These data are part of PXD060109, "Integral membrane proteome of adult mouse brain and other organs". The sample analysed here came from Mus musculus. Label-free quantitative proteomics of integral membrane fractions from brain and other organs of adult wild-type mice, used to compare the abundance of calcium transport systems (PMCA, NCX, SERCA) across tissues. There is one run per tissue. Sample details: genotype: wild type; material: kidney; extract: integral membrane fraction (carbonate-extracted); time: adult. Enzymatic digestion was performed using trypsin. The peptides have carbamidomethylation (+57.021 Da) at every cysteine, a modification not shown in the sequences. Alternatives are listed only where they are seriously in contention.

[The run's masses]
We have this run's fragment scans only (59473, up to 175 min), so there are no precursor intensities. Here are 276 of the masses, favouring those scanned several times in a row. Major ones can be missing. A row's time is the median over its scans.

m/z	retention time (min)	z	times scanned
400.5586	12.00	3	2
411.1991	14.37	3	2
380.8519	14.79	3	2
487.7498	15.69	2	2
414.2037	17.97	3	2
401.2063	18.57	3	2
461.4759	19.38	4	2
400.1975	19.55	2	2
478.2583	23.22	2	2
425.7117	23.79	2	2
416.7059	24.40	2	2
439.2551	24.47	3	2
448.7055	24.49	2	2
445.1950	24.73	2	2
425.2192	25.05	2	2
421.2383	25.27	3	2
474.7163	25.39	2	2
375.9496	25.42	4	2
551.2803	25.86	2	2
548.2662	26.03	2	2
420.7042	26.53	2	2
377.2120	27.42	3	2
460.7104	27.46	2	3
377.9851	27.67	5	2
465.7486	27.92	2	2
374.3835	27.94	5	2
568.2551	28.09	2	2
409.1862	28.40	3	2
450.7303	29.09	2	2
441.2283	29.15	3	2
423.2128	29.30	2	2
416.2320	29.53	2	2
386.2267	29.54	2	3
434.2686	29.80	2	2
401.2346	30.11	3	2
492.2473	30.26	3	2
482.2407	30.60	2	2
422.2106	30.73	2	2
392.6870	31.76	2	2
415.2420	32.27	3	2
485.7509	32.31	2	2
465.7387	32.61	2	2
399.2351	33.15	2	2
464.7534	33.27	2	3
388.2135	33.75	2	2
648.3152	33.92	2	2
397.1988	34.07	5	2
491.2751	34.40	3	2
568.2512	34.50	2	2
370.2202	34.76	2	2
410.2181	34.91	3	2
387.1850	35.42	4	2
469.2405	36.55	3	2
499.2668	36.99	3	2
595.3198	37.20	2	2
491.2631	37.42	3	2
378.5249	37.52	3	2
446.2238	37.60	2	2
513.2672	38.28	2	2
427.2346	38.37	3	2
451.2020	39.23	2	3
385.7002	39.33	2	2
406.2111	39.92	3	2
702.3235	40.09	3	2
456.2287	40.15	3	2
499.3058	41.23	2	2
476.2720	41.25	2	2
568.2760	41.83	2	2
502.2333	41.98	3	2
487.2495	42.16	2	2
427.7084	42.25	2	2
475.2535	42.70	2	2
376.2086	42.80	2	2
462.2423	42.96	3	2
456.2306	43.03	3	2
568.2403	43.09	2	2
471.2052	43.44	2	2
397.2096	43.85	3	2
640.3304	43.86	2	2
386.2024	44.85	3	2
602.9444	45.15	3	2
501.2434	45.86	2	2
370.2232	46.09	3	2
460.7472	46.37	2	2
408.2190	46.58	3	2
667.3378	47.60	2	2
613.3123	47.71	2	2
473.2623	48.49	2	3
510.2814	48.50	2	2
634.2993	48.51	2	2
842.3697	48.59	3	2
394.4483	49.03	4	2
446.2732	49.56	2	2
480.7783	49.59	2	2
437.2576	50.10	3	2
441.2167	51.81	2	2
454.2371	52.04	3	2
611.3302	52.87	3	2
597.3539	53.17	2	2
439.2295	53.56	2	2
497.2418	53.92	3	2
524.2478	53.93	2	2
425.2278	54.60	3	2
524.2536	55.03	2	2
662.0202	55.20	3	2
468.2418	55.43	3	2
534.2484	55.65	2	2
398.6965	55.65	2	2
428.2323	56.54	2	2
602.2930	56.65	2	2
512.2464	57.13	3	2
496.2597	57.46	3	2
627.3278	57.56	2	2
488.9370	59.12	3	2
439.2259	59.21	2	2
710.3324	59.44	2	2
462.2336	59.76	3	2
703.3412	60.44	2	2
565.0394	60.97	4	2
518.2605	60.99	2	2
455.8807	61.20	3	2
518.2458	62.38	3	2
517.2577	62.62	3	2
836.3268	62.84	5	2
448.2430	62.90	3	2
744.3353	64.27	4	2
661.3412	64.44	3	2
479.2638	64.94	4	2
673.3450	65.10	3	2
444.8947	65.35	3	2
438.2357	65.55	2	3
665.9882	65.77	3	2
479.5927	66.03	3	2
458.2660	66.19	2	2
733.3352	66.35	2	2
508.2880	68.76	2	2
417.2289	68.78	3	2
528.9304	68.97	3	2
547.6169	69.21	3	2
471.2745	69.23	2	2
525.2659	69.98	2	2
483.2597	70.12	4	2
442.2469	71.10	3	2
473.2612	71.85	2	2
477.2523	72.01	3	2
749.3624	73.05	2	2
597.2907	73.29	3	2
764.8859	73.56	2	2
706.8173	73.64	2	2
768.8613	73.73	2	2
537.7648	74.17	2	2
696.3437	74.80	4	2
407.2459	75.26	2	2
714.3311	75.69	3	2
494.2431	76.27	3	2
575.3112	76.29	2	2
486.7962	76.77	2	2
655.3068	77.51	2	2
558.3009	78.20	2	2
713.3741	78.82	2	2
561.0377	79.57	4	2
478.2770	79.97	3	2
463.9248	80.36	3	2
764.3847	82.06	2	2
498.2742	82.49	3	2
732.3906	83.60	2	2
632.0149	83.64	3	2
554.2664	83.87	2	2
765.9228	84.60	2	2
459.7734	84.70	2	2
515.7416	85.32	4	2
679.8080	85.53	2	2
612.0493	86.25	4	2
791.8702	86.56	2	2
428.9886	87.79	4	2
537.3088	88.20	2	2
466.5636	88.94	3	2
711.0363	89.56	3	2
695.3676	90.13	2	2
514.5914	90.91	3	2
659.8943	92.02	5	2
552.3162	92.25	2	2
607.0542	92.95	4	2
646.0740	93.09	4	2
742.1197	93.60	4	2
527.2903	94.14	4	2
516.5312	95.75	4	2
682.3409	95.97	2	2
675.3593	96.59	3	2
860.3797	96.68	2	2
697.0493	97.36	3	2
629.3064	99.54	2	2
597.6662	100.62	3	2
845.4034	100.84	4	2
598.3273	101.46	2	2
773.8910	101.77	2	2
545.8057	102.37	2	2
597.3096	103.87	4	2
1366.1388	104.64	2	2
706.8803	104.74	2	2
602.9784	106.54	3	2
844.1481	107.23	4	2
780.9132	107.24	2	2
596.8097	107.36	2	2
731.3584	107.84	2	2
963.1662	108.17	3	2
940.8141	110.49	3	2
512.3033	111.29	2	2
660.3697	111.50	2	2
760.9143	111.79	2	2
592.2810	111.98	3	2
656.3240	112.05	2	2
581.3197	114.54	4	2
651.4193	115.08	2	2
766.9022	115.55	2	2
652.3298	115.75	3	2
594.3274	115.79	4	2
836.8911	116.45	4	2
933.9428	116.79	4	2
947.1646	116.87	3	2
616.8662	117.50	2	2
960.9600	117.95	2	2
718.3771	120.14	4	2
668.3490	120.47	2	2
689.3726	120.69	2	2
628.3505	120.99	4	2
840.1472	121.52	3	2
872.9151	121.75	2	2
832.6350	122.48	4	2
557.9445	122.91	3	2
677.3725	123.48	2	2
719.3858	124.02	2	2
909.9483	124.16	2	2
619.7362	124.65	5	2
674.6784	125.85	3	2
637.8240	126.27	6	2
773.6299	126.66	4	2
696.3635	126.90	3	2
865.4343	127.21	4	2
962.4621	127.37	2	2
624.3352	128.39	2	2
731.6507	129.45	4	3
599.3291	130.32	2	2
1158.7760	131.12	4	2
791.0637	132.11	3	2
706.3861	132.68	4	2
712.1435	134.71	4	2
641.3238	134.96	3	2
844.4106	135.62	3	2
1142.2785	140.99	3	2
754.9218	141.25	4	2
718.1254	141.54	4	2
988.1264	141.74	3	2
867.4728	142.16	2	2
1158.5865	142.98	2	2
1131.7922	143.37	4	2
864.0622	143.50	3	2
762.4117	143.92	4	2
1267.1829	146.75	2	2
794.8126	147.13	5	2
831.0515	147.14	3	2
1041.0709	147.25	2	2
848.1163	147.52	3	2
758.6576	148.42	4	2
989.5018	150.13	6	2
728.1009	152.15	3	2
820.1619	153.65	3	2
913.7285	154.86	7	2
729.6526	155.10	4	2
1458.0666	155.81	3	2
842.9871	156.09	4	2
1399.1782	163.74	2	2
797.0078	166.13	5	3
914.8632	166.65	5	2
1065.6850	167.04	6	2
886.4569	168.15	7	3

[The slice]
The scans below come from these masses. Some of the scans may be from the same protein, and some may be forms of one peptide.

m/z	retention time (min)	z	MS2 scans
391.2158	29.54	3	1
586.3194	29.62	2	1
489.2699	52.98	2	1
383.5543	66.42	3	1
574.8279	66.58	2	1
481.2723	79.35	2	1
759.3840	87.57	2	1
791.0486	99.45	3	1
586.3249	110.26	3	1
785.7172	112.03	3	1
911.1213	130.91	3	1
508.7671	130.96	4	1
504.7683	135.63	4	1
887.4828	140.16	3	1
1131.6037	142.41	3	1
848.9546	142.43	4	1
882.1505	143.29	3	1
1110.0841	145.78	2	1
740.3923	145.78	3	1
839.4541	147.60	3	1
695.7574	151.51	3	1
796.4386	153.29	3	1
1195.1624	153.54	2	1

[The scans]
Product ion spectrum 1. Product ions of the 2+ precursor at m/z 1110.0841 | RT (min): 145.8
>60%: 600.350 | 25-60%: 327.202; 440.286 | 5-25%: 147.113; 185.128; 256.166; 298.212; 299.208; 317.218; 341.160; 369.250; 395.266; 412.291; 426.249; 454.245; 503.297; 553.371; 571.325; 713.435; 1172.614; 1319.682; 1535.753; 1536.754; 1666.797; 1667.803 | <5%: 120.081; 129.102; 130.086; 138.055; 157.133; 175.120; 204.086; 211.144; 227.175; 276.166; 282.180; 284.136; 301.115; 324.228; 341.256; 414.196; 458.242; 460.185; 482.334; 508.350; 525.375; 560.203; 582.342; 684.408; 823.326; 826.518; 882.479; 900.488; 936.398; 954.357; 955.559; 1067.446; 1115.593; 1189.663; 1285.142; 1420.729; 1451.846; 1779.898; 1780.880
Assignments:
147.113 → y1
317.218 → y3
503.297 → y4
600.350 → y5
713.435 → y6
826.518 → y7
955.559 → y8
1115.593 → y9
1172.614 → y10
1319.682 → y11
1420.729 → y12
1535.753 → y13
1666.797 → y14
256.166 → b3
327.202 → b4
440.286 → b5
553.371 → b6
684.408 → b7
900.488 → b9
129.102 → y1-H2O
130.086 → y1-NH3
299.208 → y3-H2O
882.479 → b9-H2O
412.291 → a5
525.375 → a6
157.133 → internal AI-CO
185.128 → internal AI
211.144 → internal LP
227.175 → internal LL
298.212 → internal IAL
324.228 → internal LLP
341.160 → internal PWG
369.250 → internal AIAL
454.245 → internal LPWG
460.185 → internal GCEL
120.081 → imm. F
1536.754 → y13 isotope
1667.803 → y14 isotope
Match: AAIALLMDTFGCELLPWGIK (99%)
From: 11-beta-hydroxysteroid dehydrogenase type 2 (Hsd11b2, P51661)

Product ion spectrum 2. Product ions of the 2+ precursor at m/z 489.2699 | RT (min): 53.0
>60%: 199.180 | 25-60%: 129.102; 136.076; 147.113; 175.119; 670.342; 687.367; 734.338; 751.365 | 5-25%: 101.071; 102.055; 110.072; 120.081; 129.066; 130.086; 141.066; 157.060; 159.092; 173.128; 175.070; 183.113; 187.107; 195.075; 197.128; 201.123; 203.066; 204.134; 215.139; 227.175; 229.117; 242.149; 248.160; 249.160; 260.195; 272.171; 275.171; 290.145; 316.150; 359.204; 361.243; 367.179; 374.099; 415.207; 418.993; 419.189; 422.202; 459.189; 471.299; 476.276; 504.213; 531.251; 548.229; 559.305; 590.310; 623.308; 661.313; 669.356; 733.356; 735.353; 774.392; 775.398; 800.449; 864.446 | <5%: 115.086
Assignments:
147.113 → y1
248.160 → y2
361.243 → y3
476.276 → y4
623.308 → y5
751.365 → y6
864.446 → y7
227.175 → b2
129.102 → y1-H2O
130.086 → y1-NH3
559.305 → y5-CH4SO
687.367 → y6-CH4SO
733.356 → y6-H2O
734.338 → y6-NH3
367.179 → y6-H2O++
800.449 → y7-CH4SO
199.180 → a2
504.213 → internal LQM(+15.99)D
101.071 → imm. Q
Match: LLQM(+15.99)DLTK (99%)
From: 11-beta-hydroxysteroid dehydrogenase type 2 (Hsd11b2, P51661)

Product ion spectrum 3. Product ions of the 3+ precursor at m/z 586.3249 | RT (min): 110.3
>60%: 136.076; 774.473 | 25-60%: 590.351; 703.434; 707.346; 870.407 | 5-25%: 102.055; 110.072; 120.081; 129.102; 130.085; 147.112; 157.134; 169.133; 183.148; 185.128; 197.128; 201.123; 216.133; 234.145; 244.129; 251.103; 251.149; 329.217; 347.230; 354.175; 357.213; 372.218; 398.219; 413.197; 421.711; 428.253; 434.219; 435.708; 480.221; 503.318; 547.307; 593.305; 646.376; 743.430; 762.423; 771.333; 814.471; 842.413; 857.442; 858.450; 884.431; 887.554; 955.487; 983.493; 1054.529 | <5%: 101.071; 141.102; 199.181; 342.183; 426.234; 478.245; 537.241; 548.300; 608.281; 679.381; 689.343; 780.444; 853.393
Assignments:
147.112 → y1
234.145 → y2
347.230 → y3
503.318 → y5
590.351 → y6
703.434 → y7
774.473 → y8
887.554 → y9
480.221 → b5
593.305 → b6
707.346 → b7
354.175 → b7++
870.407 → b8
435.708 → b8++
983.493 → b9
1054.529 → b10
762.423 → b15++
129.102 → y1-H2O
130.085 → y1-NH3
216.133 → y2-H2O
329.217 → y3-H2O
689.343 → b7-H2O
853.393 → b8-NH3
842.413 → a8
157.134 → internal LA-CO
185.128 → internal LA
201.123 → internal LS
244.129 → internal SGV
357.213 → internal LSGV
110.072 → imm. H
136.076 → imm. Y
Match: VAGHDINYLALSGVLSK (99%)
From: Alpha-methylacyl-CoA racemase (Amacr, O09174)

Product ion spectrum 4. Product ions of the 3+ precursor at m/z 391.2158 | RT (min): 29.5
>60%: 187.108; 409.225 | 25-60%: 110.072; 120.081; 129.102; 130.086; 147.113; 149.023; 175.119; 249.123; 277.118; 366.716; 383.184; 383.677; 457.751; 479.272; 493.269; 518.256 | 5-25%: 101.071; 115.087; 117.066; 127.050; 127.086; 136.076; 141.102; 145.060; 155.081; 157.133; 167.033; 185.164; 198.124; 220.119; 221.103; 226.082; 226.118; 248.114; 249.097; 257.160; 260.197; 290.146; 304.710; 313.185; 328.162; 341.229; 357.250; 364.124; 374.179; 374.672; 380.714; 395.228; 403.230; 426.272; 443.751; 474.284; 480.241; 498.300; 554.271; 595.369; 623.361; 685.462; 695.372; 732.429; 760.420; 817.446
Assignments:
187.108 → y2
341.229 → b3
623.361 → b6
760.420 → b7
380.714 → b7++
817.446 → b8
409.225 → b8++
457.751 → b9++
493.269 → b10++
157.133 → a2
595.369 → a6
732.429 → a7
226.118 → internal GPA
101.071 → imm. Q
110.072 → imm. H
Match: ALRPGQHGPAPA (99%)
From: 11-beta-hydroxysteroid dehydrogenase type 2 (Hsd11b2, P51661)

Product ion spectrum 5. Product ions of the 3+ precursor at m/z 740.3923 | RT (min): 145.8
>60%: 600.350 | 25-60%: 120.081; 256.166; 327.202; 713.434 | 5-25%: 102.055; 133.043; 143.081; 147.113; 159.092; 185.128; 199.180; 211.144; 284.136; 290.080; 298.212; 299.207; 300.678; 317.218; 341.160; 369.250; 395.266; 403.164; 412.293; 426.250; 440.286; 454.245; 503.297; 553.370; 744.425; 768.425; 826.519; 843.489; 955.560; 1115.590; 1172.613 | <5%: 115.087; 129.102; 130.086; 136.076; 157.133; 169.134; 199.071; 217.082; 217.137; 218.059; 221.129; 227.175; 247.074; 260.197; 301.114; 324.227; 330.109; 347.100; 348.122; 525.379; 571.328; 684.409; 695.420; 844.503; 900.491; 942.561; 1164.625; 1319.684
Same neutral mass as scan 1, in a different charge state and at about the same time. Recurring here: scan 1's y4, y5, y6, y7, y8, y9, y10 and y11.
Assignments:
147.113 → y1
260.197 → y2
317.218 → y3
503.297 → y4
600.350 → y5
300.678 → y5++
713.434 → y6
826.519 → y7
955.560 → y8
1115.590 → y9
1172.613 → y10
1319.684 → y11
143.081 → b2
256.166 → b3
327.202 → b4
440.286 → b5
553.370 → b6
684.409 → b7
900.491 → b9
129.102 → y1-H2O
130.086 → y1-NH3
299.207 → y3-H2O
115.087 → a2
412.293 → a5
525.379 → a6
157.133 → internal AI-CO
185.128 → internal AI
199.071 → internal DT-H2O
199.180 → internal LL-CO
211.144 → internal LP
217.082 → internal DT
218.059 → internal GC
227.175 → internal LL
247.074 → internal MD
290.080 → internal CE
298.212 → internal IAL
324.227 → internal LLP
330.109 → internal MDT-H2O
341.160 → internal PWG
347.100 → internal GCE
348.122 → internal MDT
369.250 → internal AIAL
403.164 → internal CEL
454.245 → internal LPWG
102.055 → imm. E
120.081 → imm. F
133.043 → imm. C(cam)
159.092 → imm. W
Match: AAIALLMDTFGCELLPWGIK (99%)
From: 11-beta-hydroxysteroid dehydrogenase type 2 (Hsd11b2, P51661)

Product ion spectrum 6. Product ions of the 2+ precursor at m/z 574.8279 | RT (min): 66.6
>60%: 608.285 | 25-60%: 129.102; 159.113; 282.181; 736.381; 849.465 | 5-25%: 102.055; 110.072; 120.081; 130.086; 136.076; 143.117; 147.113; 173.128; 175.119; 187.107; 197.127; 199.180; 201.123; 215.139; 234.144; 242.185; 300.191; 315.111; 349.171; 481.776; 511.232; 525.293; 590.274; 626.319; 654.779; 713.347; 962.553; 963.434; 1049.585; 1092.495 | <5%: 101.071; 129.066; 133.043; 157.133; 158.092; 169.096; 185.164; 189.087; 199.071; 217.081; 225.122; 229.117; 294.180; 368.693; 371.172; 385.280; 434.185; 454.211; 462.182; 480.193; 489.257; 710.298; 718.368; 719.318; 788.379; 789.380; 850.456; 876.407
Assignments:
147.113 → y1
294.180 → y2
454.211 → y3
511.232 → y4
608.285 → y5
736.381 → y6
368.693 → y6++
849.465 → y7
962.553 → y8
481.776 → y8++
1049.585 → y9
525.293 → y9++
187.107 → b2
300.191 → b3
129.102 → y1-H2O
130.086 → y1-NH3
169.096 → b2-H2O
282.181 → b3-H2O
159.113 → a2
173.128 → internal SI-CO
201.123 → internal SI
242.185 → internal IK
315.111 → internal PGC
462.182 → internal PGCF
120.081 → imm. F
133.043 → imm. C(cam)
Match: VSIIKPGCFK (99%)
From: 11-beta-hydroxysteroid dehydrogenase type 2 (Hsd11b2, P51661)
Apparently also in the isolation window: VSVESEESYSHWQR (3+, m/z 574.93): y1 175.119, y3 489.257, y4 626.319, y5 713.347, y6 876.407

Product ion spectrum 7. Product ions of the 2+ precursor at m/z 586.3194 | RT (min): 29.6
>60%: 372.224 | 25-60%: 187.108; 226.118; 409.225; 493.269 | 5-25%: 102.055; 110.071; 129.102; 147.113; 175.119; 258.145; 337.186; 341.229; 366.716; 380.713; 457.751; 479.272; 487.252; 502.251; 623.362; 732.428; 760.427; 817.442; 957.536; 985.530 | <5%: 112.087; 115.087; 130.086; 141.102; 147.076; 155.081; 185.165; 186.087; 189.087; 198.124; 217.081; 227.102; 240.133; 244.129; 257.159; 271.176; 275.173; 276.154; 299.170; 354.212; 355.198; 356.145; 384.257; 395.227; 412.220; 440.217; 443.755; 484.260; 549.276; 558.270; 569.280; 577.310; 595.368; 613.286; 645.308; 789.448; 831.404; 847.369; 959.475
Same neutral mass as scan 4, at another charge and at about the same time. Recurring here: scan 4's b6, b7, b7++, b8, b8++, b9++, b10++ and y2.
Assignments:
187.108 → y2
258.145 → y3
355.198 → y4
412.220 → y5
549.276 → y6
831.404 → y9
341.229 → b3
623.362 → b6
760.427 → b7
380.713 → b7++
817.442 → b8
409.225 → b8++
457.751 → b9++
985.530 → b10
493.269 → b10++
240.133 → y3-H2O
337.186 → y4-H2O
484.260 → b10-H2O++
595.368 → a6
732.428 → a7
789.448 → a8
957.536 → a10
577.310 → precursor-H2O++
155.081 → internal PG
186.087 → internal GQ
226.118 → internal GPA
110.071 → imm. H
112.087 → imm. R-NH3
Match: ALRPGQHGPAPA (99%)
From: 11-beta-hydroxysteroid dehydrogenase type 2 (Hsd11b2, P51661)

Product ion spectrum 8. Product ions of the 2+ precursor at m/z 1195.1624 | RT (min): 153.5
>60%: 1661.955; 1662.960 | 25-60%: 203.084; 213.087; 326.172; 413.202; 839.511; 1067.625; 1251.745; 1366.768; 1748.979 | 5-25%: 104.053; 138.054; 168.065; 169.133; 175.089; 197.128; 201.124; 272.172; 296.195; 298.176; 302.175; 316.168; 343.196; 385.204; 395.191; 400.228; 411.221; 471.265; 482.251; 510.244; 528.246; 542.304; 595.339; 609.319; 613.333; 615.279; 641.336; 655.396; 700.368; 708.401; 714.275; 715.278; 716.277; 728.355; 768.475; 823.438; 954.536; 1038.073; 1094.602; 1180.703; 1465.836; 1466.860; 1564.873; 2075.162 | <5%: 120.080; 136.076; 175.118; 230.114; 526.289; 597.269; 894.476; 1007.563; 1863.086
Assignments:
175.118 → y1
272.172 → y2
400.228 → y3
471.265 → y4
542.304 → y5
655.396 → y6
768.475 → y7
839.511 → y8
954.536 → y9
1067.625 → y10
1180.703 → y11
1251.745 → y12
1366.768 → y13
1465.836 → y14
1661.955 → y16
1748.979 → y17
203.084 → b2
316.168 → b3
528.246 → b5
641.336 → b6
728.355 → b7
510.244 → b5-H2O
175.089 → a2
613.333 → a6
700.368 → a7
169.133 → internal PV-CO
197.128 → internal PV
201.124 → internal LS
213.087 → internal PD
296.195 → internal PVV
298.176 → internal LSP
326.172 → internal LPD
411.221 → internal PVVD
413.202 → internal PDLS
104.053 → imm. M
1662.960 → y16 isotope
Match: MALPDLSPVVDAIIDALLAAQPR (99%)
From: 11-beta-hydroxysteroid dehydrogenase type 2 (Hsd11b2, P51661)

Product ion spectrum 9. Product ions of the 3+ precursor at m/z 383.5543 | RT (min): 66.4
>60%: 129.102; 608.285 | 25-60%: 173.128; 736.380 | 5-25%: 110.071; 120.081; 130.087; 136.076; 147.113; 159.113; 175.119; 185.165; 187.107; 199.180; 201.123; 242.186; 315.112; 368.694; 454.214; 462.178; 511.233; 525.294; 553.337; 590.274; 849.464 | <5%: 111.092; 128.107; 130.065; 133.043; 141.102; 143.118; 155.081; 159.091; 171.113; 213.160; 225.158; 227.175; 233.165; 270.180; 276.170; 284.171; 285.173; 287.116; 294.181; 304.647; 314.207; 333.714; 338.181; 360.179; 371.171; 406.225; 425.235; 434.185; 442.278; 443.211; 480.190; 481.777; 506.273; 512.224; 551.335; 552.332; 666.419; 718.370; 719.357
Same neutral mass as scan 6, in a different charge state and at about the same time. Shared peaks include that scan's y3, y4, y5, y6, y6++, y7, y8++ and y9++.
Assignments:
147.113 → y1
294.181 → y2
454.214 → y3
511.233 → y4
608.285 → y5
304.647 → y5++
736.380 → y6
368.694 → y6++
849.464 → y7
425.235 → y7++
481.777 → y8++
525.294 → y9++
187.107 → b2
129.102 → y1-H2O
130.087 → y1-NH3
276.170 → y2-H2O
719.357 → y6-NH3
360.179 → y6-NH3++
159.113 → a2
155.081 → internal PG
173.128 → internal SI-CO
199.180 → internal II-CO
201.123 → internal SI
227.175 → internal II
242.186 → internal IK
314.207 → internal SII
315.112 → internal PGC
462.178 → internal PGCF
120.081 → imm. F
133.043 → imm. C(cam)
Match: VSIIKPGCFK (99%)
From: 11-beta-hydroxysteroid dehydrogenase type 2 (Hsd11b2, P51661)

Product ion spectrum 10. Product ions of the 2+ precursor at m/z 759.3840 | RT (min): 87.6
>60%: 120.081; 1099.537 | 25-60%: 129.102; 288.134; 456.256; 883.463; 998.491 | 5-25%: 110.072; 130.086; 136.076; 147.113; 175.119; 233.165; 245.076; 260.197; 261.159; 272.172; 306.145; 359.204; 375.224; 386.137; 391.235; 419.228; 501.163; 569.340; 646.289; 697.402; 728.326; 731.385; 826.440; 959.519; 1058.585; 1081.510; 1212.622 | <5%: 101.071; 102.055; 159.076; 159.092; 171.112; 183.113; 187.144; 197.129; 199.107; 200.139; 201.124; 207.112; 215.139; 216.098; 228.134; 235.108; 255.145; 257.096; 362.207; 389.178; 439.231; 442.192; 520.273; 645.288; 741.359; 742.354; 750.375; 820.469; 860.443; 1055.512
Assignments:
175.119 → y1
272.172 → y2
359.204 → y3
456.256 → y4
569.340 → y5
697.402 → y6
826.440 → y7
883.463 → y8
998.491 → y9
1099.537 → y10
1212.622 → y11
159.076 → b2
306.145 → b3
419.228 → b4
520.273 → b5
255.145 → y2-NH3
439.231 → y4-NH3
288.134 → b3-H2O
391.235 → a4
750.375 → precursor-H2O++
187.144 → internal IT-CO
197.129 → internal IT-H2O
207.112 → internal SF-CO
215.139 → internal IT
233.165 → internal FI-CO
235.108 → internal SF
261.159 → internal FI
362.207 → internal FIT
101.071 → imm. Q
102.055 → imm. E
120.081 → imm. F
Match: ASFITDGEQLPSPR (99%)
From: Alpha-methylacyl-CoA racemase (Amacr, O09174)

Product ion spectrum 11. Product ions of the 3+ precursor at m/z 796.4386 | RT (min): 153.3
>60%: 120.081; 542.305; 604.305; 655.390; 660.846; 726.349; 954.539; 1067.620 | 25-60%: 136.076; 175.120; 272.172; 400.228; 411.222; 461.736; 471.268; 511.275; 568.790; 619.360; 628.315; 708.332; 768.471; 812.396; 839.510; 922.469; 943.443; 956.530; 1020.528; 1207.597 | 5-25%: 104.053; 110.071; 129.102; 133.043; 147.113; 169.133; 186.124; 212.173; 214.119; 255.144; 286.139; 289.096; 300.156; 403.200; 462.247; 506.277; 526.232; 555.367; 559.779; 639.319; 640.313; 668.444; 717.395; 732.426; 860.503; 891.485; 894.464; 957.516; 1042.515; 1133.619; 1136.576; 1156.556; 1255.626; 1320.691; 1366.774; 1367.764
Relative to scan 8, this peptide measures about 2.02 Da lighter. Recurring here: that scan's y4, y5, y6, y7, y8, y9, y10 and y13. Moved by the same mass: that scan's b5 to 526.232, b6 to 639.319, b7 to 726.349.
Assignments:
175.120 → y1
272.172 → y2
400.228 → y3
471.268 → y4
542.305 → y5
655.390 → y6
768.471 → y7
839.510 → y8
954.539 → y9
1067.620 → y10
1366.774 → y13
526.232 → b5
639.319 → b6
726.349 → b7
922.469 → b9
1136.576 → b11
1207.597 → b12
1320.691 → b13
255.144 → y2-NH3
708.332 → b7-H2O
286.139 → internal VDA
300.156 → internal DAI
411.222 → internal PVVD
104.053 → imm. M
Match: M(+15.99)ALPD(-18.01)LSPVVDAIIDALLAAQPR (70%) or MALP(+15.99)D(-18.01)LSPVVDAIIDALLAAQPR (10%) or M(+15.99)ALPDLS(-18.01)PVVDAIIDALLAAQPR (5%)
From: 11-beta-hydroxysteroid dehydrogenase type 2 (Hsd11b2, P51661)

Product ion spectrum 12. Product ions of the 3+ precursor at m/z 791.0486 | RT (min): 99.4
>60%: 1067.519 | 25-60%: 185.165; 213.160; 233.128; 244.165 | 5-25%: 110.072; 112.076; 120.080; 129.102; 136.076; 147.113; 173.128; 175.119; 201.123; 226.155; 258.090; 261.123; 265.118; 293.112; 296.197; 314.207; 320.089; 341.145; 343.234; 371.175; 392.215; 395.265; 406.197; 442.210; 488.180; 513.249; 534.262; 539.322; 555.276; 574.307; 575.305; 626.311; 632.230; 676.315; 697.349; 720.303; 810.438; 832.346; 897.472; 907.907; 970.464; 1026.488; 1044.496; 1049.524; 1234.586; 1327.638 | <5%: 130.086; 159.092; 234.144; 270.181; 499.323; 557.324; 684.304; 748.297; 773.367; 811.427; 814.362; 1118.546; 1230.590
Assignments:
147.113 → y1
234.144 → y2
392.215 → y4
555.276 → y5
626.311 → y6
697.349 → y7
810.438 → y8
970.464 → y9
1067.519 → y10
534.262 → y10++
1230.590 → y11
1327.638 → y12
907.907 → y17++
213.160 → b2
314.207 → b3
557.324 → b6
897.472 → b10
1044.496 → b11
129.102 → y1-H2O
130.086 → y1-NH3
159.092 → y3-H2O++
296.197 → b3-H2O
395.265 → b4-H2O
539.322 → b6-H2O
1026.488 → b11-H2O
185.165 → a2
173.128 → internal VT-CO
201.123 → internal VT
233.128 → internal PY-CO
258.090 → internal PC
261.123 → internal PY
320.089 → internal GDM(+15.99)
341.145 → internal PAGD
371.175 → internal PCL
442.210 → internal PCLA
488.180 → internal PAGDM(+15.99)
513.249 → internal PCLAA
676.315 → internal PCLAAY
136.076 → imm. Y
Match: IVTVGSPAGDM(+15.99)PYPCLAAYGTSK (99%)
From: 11-beta-hydroxysteroid dehydrogenase type 2 (Hsd11b2, P51661)

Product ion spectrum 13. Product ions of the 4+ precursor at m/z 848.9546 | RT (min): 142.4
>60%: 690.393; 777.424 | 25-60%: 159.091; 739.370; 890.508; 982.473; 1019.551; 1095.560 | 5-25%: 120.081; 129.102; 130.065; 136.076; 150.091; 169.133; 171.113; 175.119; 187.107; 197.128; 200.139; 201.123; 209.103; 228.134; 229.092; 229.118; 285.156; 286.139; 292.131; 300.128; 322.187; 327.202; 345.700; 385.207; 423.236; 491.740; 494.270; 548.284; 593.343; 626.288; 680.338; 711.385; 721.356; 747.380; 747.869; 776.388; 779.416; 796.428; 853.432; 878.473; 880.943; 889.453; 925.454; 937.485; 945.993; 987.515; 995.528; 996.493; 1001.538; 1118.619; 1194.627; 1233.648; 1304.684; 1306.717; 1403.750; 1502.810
Assignments:
175.119 → y1
322.187 → y2
423.236 → y3
494.270 → y4
593.343 → y5
690.393 → y6
345.700 → y6++
777.424 → y7
890.508 → y8
1019.551 → y9
1118.619 → y10
1233.648 → y11
1304.684 → y12
1403.750 → y13
1502.810 → y14
209.103 → b2
626.288 → b7
739.370 → b8
925.454 → b9
982.473 → b10
491.740 → b10++
1095.560 → b11
548.284 → b11++
1194.627 → b12
747.380 → b15++
889.453 → b18++
945.993 → b19++
995.528 → b20++
1001.538 → y9-H2O
721.356 → b8-H2O
880.943 → b18-NH3++
937.485 → b19-NH3++
169.133 → internal PV-CO
171.113 → internal GL
197.128 → internal PV
200.139 → internal LN-CO
201.123 → internal LS
228.134 → internal LN
229.092 → internal NN
229.118 → internal VE
285.156 → internal GLN
286.139 → internal VAD
300.128 → internal NNA
327.202 → internal LVN
385.207 → internal VVAD
120.081 → imm. F
159.091 → imm. W
Match: AHTASTGLWGLVNNAGLNIVVADVELSPVATFR (99%)
From: 11-beta-hydroxysteroid dehydrogenase type 2 (Hsd11b2, P51661)

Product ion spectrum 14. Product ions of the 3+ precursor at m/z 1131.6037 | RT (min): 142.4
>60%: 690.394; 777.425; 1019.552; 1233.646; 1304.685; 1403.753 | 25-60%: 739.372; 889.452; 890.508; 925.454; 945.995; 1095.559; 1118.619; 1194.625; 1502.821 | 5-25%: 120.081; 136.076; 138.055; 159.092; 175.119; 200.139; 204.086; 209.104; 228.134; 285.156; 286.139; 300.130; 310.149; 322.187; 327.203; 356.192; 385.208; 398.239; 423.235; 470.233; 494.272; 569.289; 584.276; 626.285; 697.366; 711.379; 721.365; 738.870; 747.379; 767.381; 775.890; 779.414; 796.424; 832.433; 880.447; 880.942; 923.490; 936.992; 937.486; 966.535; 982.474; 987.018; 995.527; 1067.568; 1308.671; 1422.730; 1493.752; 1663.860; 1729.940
Same neutral mass as scan 13, in a different charge state and at about the same time. Shared peaks include that scan's y7, y8, y9, y10, y11, y12, y13 and y14.
Assignments:
175.119 → y1
322.187 → y2
423.235 → y3
494.272 → y4
690.394 → y6
777.425 → y7
890.508 → y8
1019.552 → y9
1118.619 → y10
1233.646 → y11
1304.685 → y12
1403.753 → y13
1502.821 → y14
1729.940 → y16
209.104 → b2
310.149 → b3
626.285 → b7
739.372 → b8
925.454 → b9
982.474 → b10
1095.559 → b11
1194.625 → b12
1308.671 → b13
1493.752 → b15
747.379 → b15++
775.890 → b16++
1663.860 → b17
832.433 → b17++
889.452 → b18++
945.995 → b19++
995.527 → b20++
721.365 → b8-H2O
738.870 → b15-NH3++
767.381 → b16-NH3++
880.447 → b18-H2O++
880.942 → b18-NH3++
936.992 → b19-H2O++
937.486 → b19-NH3++
987.018 → b20-NH3++
711.379 → a8
1067.568 → a11
200.139 → internal LN-CO
228.134 → internal LN
285.156 → internal GLN
286.139 → internal VAD
300.130 → internal NNA
327.203 → internal LVN
356.192 → internal NAGL
385.208 → internal VVAD
398.239 → internal GLNI
120.081 → imm. F
159.092 → imm. W
Match: AHTASTGLWGLVNNAGLNIVVADVELSPVATFR (99%)
From: 11-beta-hydroxysteroid dehydrogenase type 2 (Hsd11b2, P51661)

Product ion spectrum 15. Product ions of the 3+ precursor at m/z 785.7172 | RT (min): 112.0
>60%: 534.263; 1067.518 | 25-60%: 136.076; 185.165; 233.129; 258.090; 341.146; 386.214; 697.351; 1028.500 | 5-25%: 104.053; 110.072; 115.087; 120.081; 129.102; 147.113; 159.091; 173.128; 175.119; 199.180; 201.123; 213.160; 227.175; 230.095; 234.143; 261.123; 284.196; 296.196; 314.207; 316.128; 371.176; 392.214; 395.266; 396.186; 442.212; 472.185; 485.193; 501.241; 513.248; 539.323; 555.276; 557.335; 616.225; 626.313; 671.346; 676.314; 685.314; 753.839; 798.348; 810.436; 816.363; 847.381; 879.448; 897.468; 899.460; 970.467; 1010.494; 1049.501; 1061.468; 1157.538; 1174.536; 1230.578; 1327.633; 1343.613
Against scan 12, this peptide measures about 15.99 Da lighter. Recurring here: that scan's y6, y7, y8, y9, y10, y10++, y11 and y12. Shifted by that mass: scan 12's b11 to 1028.500.
Assignments:
147.113 → y1
234.143 → y2
392.214 → y4
555.276 → y5
626.313 → y6
697.351 → y7
810.436 → y8
970.467 → y9
1067.518 → y10
534.263 → y10++
1230.578 → y11
1327.633 → y12
213.160 → b2
314.207 → b3
897.468 → b10
1028.500 → b11
129.102 → y1-H2O
1049.501 → y10-H2O
296.196 → b3-H2O
395.266 → b4-H2O
539.323 → b6-H2O
1010.494 → b11-H2O
185.165 → a2
173.128 → internal VT-CO
201.123 → internal VT
230.095 → internal PC-CO
233.129 → internal PY-CO
258.090 → internal PC
261.123 → internal PY
341.146 → internal PAGD
371.176 → internal PCL
442.212 → internal PCLA
472.185 → internal PAGDM
513.248 → internal PCLAA
676.314 → internal PCLAAY
104.053 → imm. M
136.076 → imm. Y
Match: IVTVGSPAGDMPYPCLAAYGTSK (99%)
From: 11-beta-hydroxysteroid dehydrogenase type 2 (Hsd11b2, P51661)

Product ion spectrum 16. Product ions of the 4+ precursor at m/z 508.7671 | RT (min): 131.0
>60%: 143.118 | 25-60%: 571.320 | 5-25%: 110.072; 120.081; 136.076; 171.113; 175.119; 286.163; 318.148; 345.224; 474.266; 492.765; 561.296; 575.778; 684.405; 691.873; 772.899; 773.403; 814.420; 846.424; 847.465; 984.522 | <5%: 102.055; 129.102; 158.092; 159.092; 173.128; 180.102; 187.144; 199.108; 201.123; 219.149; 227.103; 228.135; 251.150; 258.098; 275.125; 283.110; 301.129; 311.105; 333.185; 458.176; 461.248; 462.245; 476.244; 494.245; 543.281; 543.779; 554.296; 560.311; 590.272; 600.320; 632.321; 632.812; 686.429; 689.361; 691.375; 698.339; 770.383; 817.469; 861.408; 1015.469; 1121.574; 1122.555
Assignments:
175.119 → y1
345.224 → y3
474.266 → y4
571.320 → y5
286.163 → y5++
684.405 → y6
847.465 → y7
984.522 → y8
492.765 → y8++
1121.574 → y9
561.296 → y9++
691.375 → y11++
461.248 → y11+++
772.899 → y12++
846.424 → y13++
171.113 → b2
228.135 → b3
158.092 → y1-NH3
554.296 → y5-NH3
814.420 → y13-CH4SO++
143.118 → a2
199.108 → internal PE-CO
227.103 → internal PE
251.150 → internal IH
275.125 → internal HH
283.110 → internal M(+15.99)Y-CO
301.129 → internal HY
311.105 → internal M(+15.99)Y
318.148 → internal GLM(+15.99)
458.176 → internal M(+15.99)YF
102.055 → imm. E
110.072 → imm. H
120.081 → imm. F
136.076 → imm. Y
691.873 → y11++ isotope
773.403 → y12++ isotope
Match: GLGLM(+15.99)YFIHHYLPEGLR (99%)
From: 11-beta-hydroxysteroid dehydrogenase type 2 (Hsd11b2, P51661)

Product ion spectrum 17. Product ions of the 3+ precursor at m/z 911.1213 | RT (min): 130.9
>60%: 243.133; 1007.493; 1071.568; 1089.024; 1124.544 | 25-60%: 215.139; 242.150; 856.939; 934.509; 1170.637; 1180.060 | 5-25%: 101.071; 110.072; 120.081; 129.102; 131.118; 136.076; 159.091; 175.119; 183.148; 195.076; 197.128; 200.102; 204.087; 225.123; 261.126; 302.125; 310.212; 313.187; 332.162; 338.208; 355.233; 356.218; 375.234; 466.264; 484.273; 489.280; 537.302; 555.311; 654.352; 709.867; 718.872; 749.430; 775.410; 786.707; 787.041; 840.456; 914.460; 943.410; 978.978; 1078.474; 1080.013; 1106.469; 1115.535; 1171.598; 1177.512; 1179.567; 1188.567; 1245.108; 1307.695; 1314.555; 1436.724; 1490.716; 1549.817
Assignments:
175.119 → y1
375.234 → y3
489.280 → y4
749.430 → y6
934.509 → y8
1071.568 → y9
1170.637 → y10
1307.695 → y11
654.352 → y11++
1436.724 → y12
718.872 → y12++
1549.817 → y13
856.939 → y14++
914.460 → y15++
978.978 → y16++
1007.493 → y17++
1089.024 → y18++
1124.544 → y19++
1188.567 → y20++
1245.108 → y21++
243.133 → b2
356.218 → b3
484.273 → b4
555.311 → b5
709.867 → y12-H2O++
1080.013 → y18-H2O++
1115.535 → y19-H2O++
1179.567 → y20-H2O++
1180.060 → y20-NH3++
225.123 → b2-H2O
338.208 → b3-H2O
466.264 → b4-H2O
537.302 → b5-H2O
215.139 → a2
200.102 → internal QA
242.150 → internal LQ
313.187 → internal LQA
355.233 → internal LLQ
101.071 → imm. Q
110.072 → imm. H
120.081 → imm. F
136.076 → imm. Y
Match: ELLQAYGEDYIEHVHGQFLNSLR (99%)
From: 11-beta-hydroxysteroid dehydrogenase type 2 (Hsd11b2, P51661)

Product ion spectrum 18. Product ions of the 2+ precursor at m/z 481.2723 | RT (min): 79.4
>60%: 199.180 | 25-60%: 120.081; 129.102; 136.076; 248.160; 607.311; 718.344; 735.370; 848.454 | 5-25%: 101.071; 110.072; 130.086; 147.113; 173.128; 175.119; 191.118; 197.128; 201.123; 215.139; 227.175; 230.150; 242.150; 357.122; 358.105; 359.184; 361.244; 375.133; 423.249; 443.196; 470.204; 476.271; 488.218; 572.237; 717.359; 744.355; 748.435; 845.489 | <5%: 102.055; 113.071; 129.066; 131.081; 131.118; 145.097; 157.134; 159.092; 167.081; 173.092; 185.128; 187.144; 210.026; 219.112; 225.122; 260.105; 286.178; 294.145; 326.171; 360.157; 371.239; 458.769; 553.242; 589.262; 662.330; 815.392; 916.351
Against scan 2, this peptide measures about 16.00 Da lighter. Recurring here: that scan's b2, y1, y2, y3 and y4. Shifted by that mass: scan 2's y5 to 607.311, y6 to 735.370, y7 to 848.454.
Assignments:
147.113 → y1
248.160 → y2
361.244 → y3
476.271 → y4
607.311 → y5
735.370 → y6
848.454 → y7
227.175 → b2
129.102 → y1-H2O
130.086 → y1-NH3
230.150 → y2-H2O
717.359 → y6-H2O
718.344 → y6-NH3
359.184 → y6-H2O++
199.180 → a2
187.144 → internal LT-CO
197.128 → internal LT-H2O
215.139 → internal LT
242.150 → internal LQ
260.105 → internal QM
360.157 → internal MDL
375.133 → internal QMD
488.218 → internal LQMD
101.071 → imm. Q
Match: LLQMDLTK (99%)
From: 11-beta-hydroxysteroid dehydrogenase type 2 (Hsd11b2, P51661)

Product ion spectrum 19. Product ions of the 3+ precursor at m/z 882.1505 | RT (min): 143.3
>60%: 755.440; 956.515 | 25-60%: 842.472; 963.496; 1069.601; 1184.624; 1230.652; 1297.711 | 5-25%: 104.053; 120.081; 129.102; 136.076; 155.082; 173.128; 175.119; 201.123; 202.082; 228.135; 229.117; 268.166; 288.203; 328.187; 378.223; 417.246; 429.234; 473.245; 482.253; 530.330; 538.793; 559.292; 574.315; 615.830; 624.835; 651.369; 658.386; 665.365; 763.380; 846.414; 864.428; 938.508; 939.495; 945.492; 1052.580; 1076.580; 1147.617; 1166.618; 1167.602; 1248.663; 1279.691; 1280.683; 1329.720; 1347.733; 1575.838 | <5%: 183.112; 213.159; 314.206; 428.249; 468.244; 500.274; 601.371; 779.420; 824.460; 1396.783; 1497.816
Assignments:
175.119 → y1
288.203 → y2
417.246 → y3
530.330 → y4
601.371 → y5
658.386 → y6
755.440 → y7
378.223 → y7++
842.472 → y8
956.515 → y9
1069.601 → y10
1184.624 → y11
1297.711 → y12
1396.783 → y13
1497.816 → y14
428.249 → b4
559.292 → b5
763.380 → b7
864.428 → b8
963.496 → b9
482.253 → b9++
1076.580 → b10
538.793 → b10++
1147.617 → b11
574.315 → b11++
1248.663 → b12
624.835 → b12++
1347.733 → b13
1575.838 → b15
824.460 → y8-H2O
938.508 → y9-H2O
939.495 → y9-NH3
1052.580 → y10-NH3
1166.618 → y11-H2O
1167.602 → y11-NH3
1279.691 → y12-H2O
1280.683 → y12-NH3
846.414 → b8-H2O
473.245 → b9-H2O++
1230.652 → b12-H2O
615.830 → b12-H2O++
1329.720 → b13-H2O
665.365 → b13-H2O++
779.420 → b15-H2O++
155.082 → internal PG
173.128 → internal TV-CO
183.112 → internal TV-H2O
201.123 → internal TV
202.082 → internal NS
213.159 → internal VL
228.135 → internal LN
229.117 → internal LD
314.206 → internal TVL
328.187 → internal VLD
429.234 → internal TVLD
468.244 → internal PGALE
104.053 → imm. M
120.081 → imm. F
Match: KLDAMGFTVLATVLDLNSPGALELR (99%)
From: 11-beta-hydroxysteroid dehydrogenase type 2 (Hsd11b2, P51661)

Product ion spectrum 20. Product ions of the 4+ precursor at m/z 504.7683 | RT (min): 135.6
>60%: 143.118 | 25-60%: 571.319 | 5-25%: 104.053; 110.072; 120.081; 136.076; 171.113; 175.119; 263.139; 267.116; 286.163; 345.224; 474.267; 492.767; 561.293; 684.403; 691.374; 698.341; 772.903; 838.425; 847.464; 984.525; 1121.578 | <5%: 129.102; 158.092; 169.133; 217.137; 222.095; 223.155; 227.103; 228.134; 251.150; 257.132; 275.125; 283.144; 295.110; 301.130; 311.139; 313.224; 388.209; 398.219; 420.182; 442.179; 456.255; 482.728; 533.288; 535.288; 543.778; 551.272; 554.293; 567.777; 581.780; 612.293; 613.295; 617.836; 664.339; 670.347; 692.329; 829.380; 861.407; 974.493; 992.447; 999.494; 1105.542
Against scan 16, this peptide measures about 16.00 Da lighter. The peaks in common include that scan's y6, y7, y8, y8++, y9, y9++, y11++ and y12++. Shifted by that mass, divided by the ion's charge: that scan's y13++ to 838.425.
Assignments:
175.119 → y1
345.224 → y3
474.267 → y4
571.319 → y5
286.163 → y5++
684.403 → y6
847.464 → y7
984.525 → y8
492.767 → y8++
1121.578 → y9
561.293 → y9++
617.836 → y10++
691.374 → y11++
772.903 → y12++
838.425 → y13++
171.113 → b2
228.134 → b3
158.092 → y1-NH3
456.255 → y4-H2O
554.293 → y5-NH3
143.118 → a2
223.155 → internal IH-CO
227.103 → internal PE
251.150 → internal IH
267.116 → internal MY-CO
275.125 → internal HH
283.144 → internal YF-CO
295.110 → internal MY
301.130 → internal HY
311.139 → internal YF
388.209 → internal IHH
398.219 → internal FIH
442.179 → internal MYF
551.272 → internal IHHY
104.053 → imm. M
110.072 → imm. H
120.081 → imm. F
136.076 → imm. Y
Match: GLGLMYFIHHYLPEGLR (99%)
From: 11-beta-hydroxysteroid dehydrogenase type 2 (Hsd11b2, P51661)

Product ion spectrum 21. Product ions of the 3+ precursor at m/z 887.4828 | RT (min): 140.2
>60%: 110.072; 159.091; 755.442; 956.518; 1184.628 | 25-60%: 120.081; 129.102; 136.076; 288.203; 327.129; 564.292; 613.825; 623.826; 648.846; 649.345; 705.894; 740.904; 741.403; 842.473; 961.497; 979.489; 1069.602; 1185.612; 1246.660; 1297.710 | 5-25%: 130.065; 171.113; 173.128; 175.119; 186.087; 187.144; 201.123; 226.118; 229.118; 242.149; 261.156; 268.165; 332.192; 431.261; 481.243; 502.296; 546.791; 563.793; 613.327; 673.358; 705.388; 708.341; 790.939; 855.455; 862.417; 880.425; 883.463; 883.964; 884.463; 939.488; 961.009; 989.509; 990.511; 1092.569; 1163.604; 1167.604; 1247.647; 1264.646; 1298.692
Compared with scan 19, the neutral mass is about 16.00 Da heavier. Recurring here: that scan's y1, y2, y7, y8, y9, y10, y11 and y12. Shifted by that mass, divided by the ion's charge: scan 19's b8 to 880.425, b9 to 979.489, b10 to 1092.569, b10++ to 546.791, b11 to 1163.604.
Assignments:
175.119 → y1
288.203 → y2
755.442 → y7
842.473 → y8
956.518 → y9
1069.602 → y10
1184.628 → y11
1297.710 → y12
880.425 → b8
979.489 → b9
1092.569 → b10
546.791 → b10++
1163.604 → b11
1264.646 → b12
939.488 → y9-NH3
1167.604 → y11-NH3
740.904 → y14-NH3++
862.417 → b8-H2O
481.243 → b9-H2O++
1246.660 → b12-H2O
1247.647 → b12-NH3
623.826 → b12-H2O++
673.358 → b13-H2O++
173.128 → internal TV-CO
201.123 → internal TV
226.118 → internal PGA
229.118 → internal LD
242.149 → internal GAL
120.081 → imm. F
Match: KLDAM(+15.99)GFTVLATVLDLNSPGALELR (99%)
From: 11-beta-hydroxysteroid dehydrogenase type 2 (Hsd11b2, P51661)

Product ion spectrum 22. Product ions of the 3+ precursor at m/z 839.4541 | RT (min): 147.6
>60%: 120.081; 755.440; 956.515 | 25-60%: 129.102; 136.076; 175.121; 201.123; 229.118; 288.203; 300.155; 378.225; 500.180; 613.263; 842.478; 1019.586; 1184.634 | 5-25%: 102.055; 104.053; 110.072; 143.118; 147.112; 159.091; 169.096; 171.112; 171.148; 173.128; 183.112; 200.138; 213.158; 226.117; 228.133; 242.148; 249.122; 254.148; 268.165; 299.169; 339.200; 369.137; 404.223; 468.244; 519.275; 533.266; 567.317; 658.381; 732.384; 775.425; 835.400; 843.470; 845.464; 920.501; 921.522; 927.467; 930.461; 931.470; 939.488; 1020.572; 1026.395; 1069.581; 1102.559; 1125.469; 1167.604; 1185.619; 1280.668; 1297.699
Relative to scan 19, this peptide measures about 128.09 Da lighter. Recurring here: scan 19's y6, y7, y7++, y8, y9, y10, y11 and y12. Moved by the same mass: scan 19's b4 to 300.155 (b3 here), b9 to 835.400 (b8 here).
Assignments:
175.121 → y1
288.203 → y2
658.381 → y6
755.440 → y7
378.225 → y7++
842.478 → y8
956.515 → y9
1069.581 → y10
1184.634 → y11
1297.699 → y12
229.118 → b2
300.155 → b3
835.400 → b8
939.488 → y9-NH3
1167.604 → y11-NH3
1280.668 → y12-NH3
930.461 → b9-H2O
1102.559 → b11-H2O
201.123 → a2
200.138 → internal LN-CO
213.158 → internal VL
226.117 → internal PGA
228.133 → internal LN
242.148 → internal GAL
249.122 → internal FT
339.200 → internal PGAL
468.244 → internal PGALE
102.055 → imm. E
104.053 → imm. M
120.081 → imm. F
931.470 → b9-H2O isotope
Match: LDAMGFTVLATVLDLNSPGALELR (99%)
From: 11-beta-hydroxysteroid dehydrogenase type 2 (Hsd11b2, P51661)

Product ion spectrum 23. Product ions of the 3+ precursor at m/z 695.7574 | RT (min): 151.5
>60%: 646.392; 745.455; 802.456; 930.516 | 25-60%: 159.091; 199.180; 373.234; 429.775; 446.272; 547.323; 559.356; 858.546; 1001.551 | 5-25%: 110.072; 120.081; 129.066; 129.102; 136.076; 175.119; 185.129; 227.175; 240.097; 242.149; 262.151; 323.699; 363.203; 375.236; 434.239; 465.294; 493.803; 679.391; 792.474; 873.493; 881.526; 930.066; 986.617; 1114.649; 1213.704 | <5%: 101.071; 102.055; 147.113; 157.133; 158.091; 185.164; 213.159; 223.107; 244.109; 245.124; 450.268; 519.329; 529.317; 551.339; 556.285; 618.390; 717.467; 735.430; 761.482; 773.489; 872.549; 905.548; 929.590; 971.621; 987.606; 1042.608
Assignments:
175.119 → y1
262.151 → y2
375.236 → y3
446.272 → y4
559.356 → y5
802.456 → y7
873.493 → y8
930.516 → y9
1001.551 → y10
1213.704 → y12
881.526 → y18++
227.175 → b2
773.489 → b8
971.621 → b10
158.091 → y1-NH3
245.124 → y2-NH3
199.180 → a2
101.071 → internal AG-CO
129.066 → internal AG
157.133 → internal AL-CO
185.129 → internal AL
185.164 → internal LV-CO
213.159 → internal LV
242.149 → internal LAG
244.109 → internal GW
363.203 → internal PPPA
434.239 → internal PPPAA
450.268 → internal PPAAL
547.323 → internal PPPAAL
159.091 → imm. W
Match: LLPPPAALVVLAGAGWIALSR (99%)
From: 11-beta-hydroxysteroid dehydrogenase type 2 (Hsd11b2, P51661)

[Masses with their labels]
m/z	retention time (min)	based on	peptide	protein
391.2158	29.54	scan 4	ALRPGQHGPAPA	Hsd11b2
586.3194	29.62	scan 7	ALRPGQHGPAPA	Hsd11b2
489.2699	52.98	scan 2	LLQM(+15.99)DLTK	Hsd11b2
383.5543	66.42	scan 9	VSIIKPGCFK	Hsd11b2
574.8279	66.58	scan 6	VSIIKPGCFK	Hsd11b2
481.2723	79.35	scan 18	LLQMDLTK	Hsd11b2
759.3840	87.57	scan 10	ASFITDGEQLPSPR	Amacr
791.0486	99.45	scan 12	IVTVGSPAGDM(+15.99)PYPCLAAYGTSK	Hsd11b2
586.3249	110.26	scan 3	VAGHDINYLALSGVLSK	Amacr
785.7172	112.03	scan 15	IVTVGSPAGDMPYPCLAAYGTSK	Hsd11b2
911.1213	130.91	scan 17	ELLQAYGEDYIEHVHGQFLNSLR	Hsd11b2
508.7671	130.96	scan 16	GLGLM(+15.99)YFIHHYLPEGLR	Hsd11b2
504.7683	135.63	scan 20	GLGLMYFIHHYLPEGLR	Hsd11b2
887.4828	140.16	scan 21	KLDAM(+15.99)GFTVLATVLDLNSPGALELR	Hsd11b2
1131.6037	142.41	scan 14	AHTASTGLWGLVNNAGLNIVVADVELSPVATFR	Hsd11b2
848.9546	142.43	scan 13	AHTASTGLWGLVNNAGLNIVVADVELSPVATFR	Hsd11b2
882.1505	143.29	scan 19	KLDAMGFTVLATVLDLNSPGALELR	Hsd11b2
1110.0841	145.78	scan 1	AAIALLMDTFGCELLPWGIK	Hsd11b2
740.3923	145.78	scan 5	AAIALLMDTFGCELLPWGIK	Hsd11b2
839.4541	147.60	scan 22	LDAMGFTVLATVLDLNSPGALELR	Hsd11b2
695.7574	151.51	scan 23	LLPPPAALVVLAGAGWIALSR	Hsd11b2
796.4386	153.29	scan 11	M(+15.99)ALPD(-18.01)LSPVVDAIIDALLAAQPR (site uncertain)	Hsd11b2
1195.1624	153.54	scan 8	MALPDLSPVVDAIIDALLAAQPR	Hsd11b2

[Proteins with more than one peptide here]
- Scans 1, 2, 4, 5, 6, 7, 8, 9, 11, 12, 13, 14, 15, 16, 17, 18, 19, 20, 21, 22 and 23: 12 peptides of 11-beta-hydroxysteroid dehydrogenase type 2 (Hsd11b2, P51661). These scans cover residues 51-71, 101-125, 134-141, 154-186, 214-266, 290-335, 343-359 and 375-386 of its 386 residues.
- Scans 3 and 10: 2 peptides of Alpha-methylacyl-CoA racemase (Amacr, O09174). These scans cover residues 118-134 and 312-325 of its 381 residues.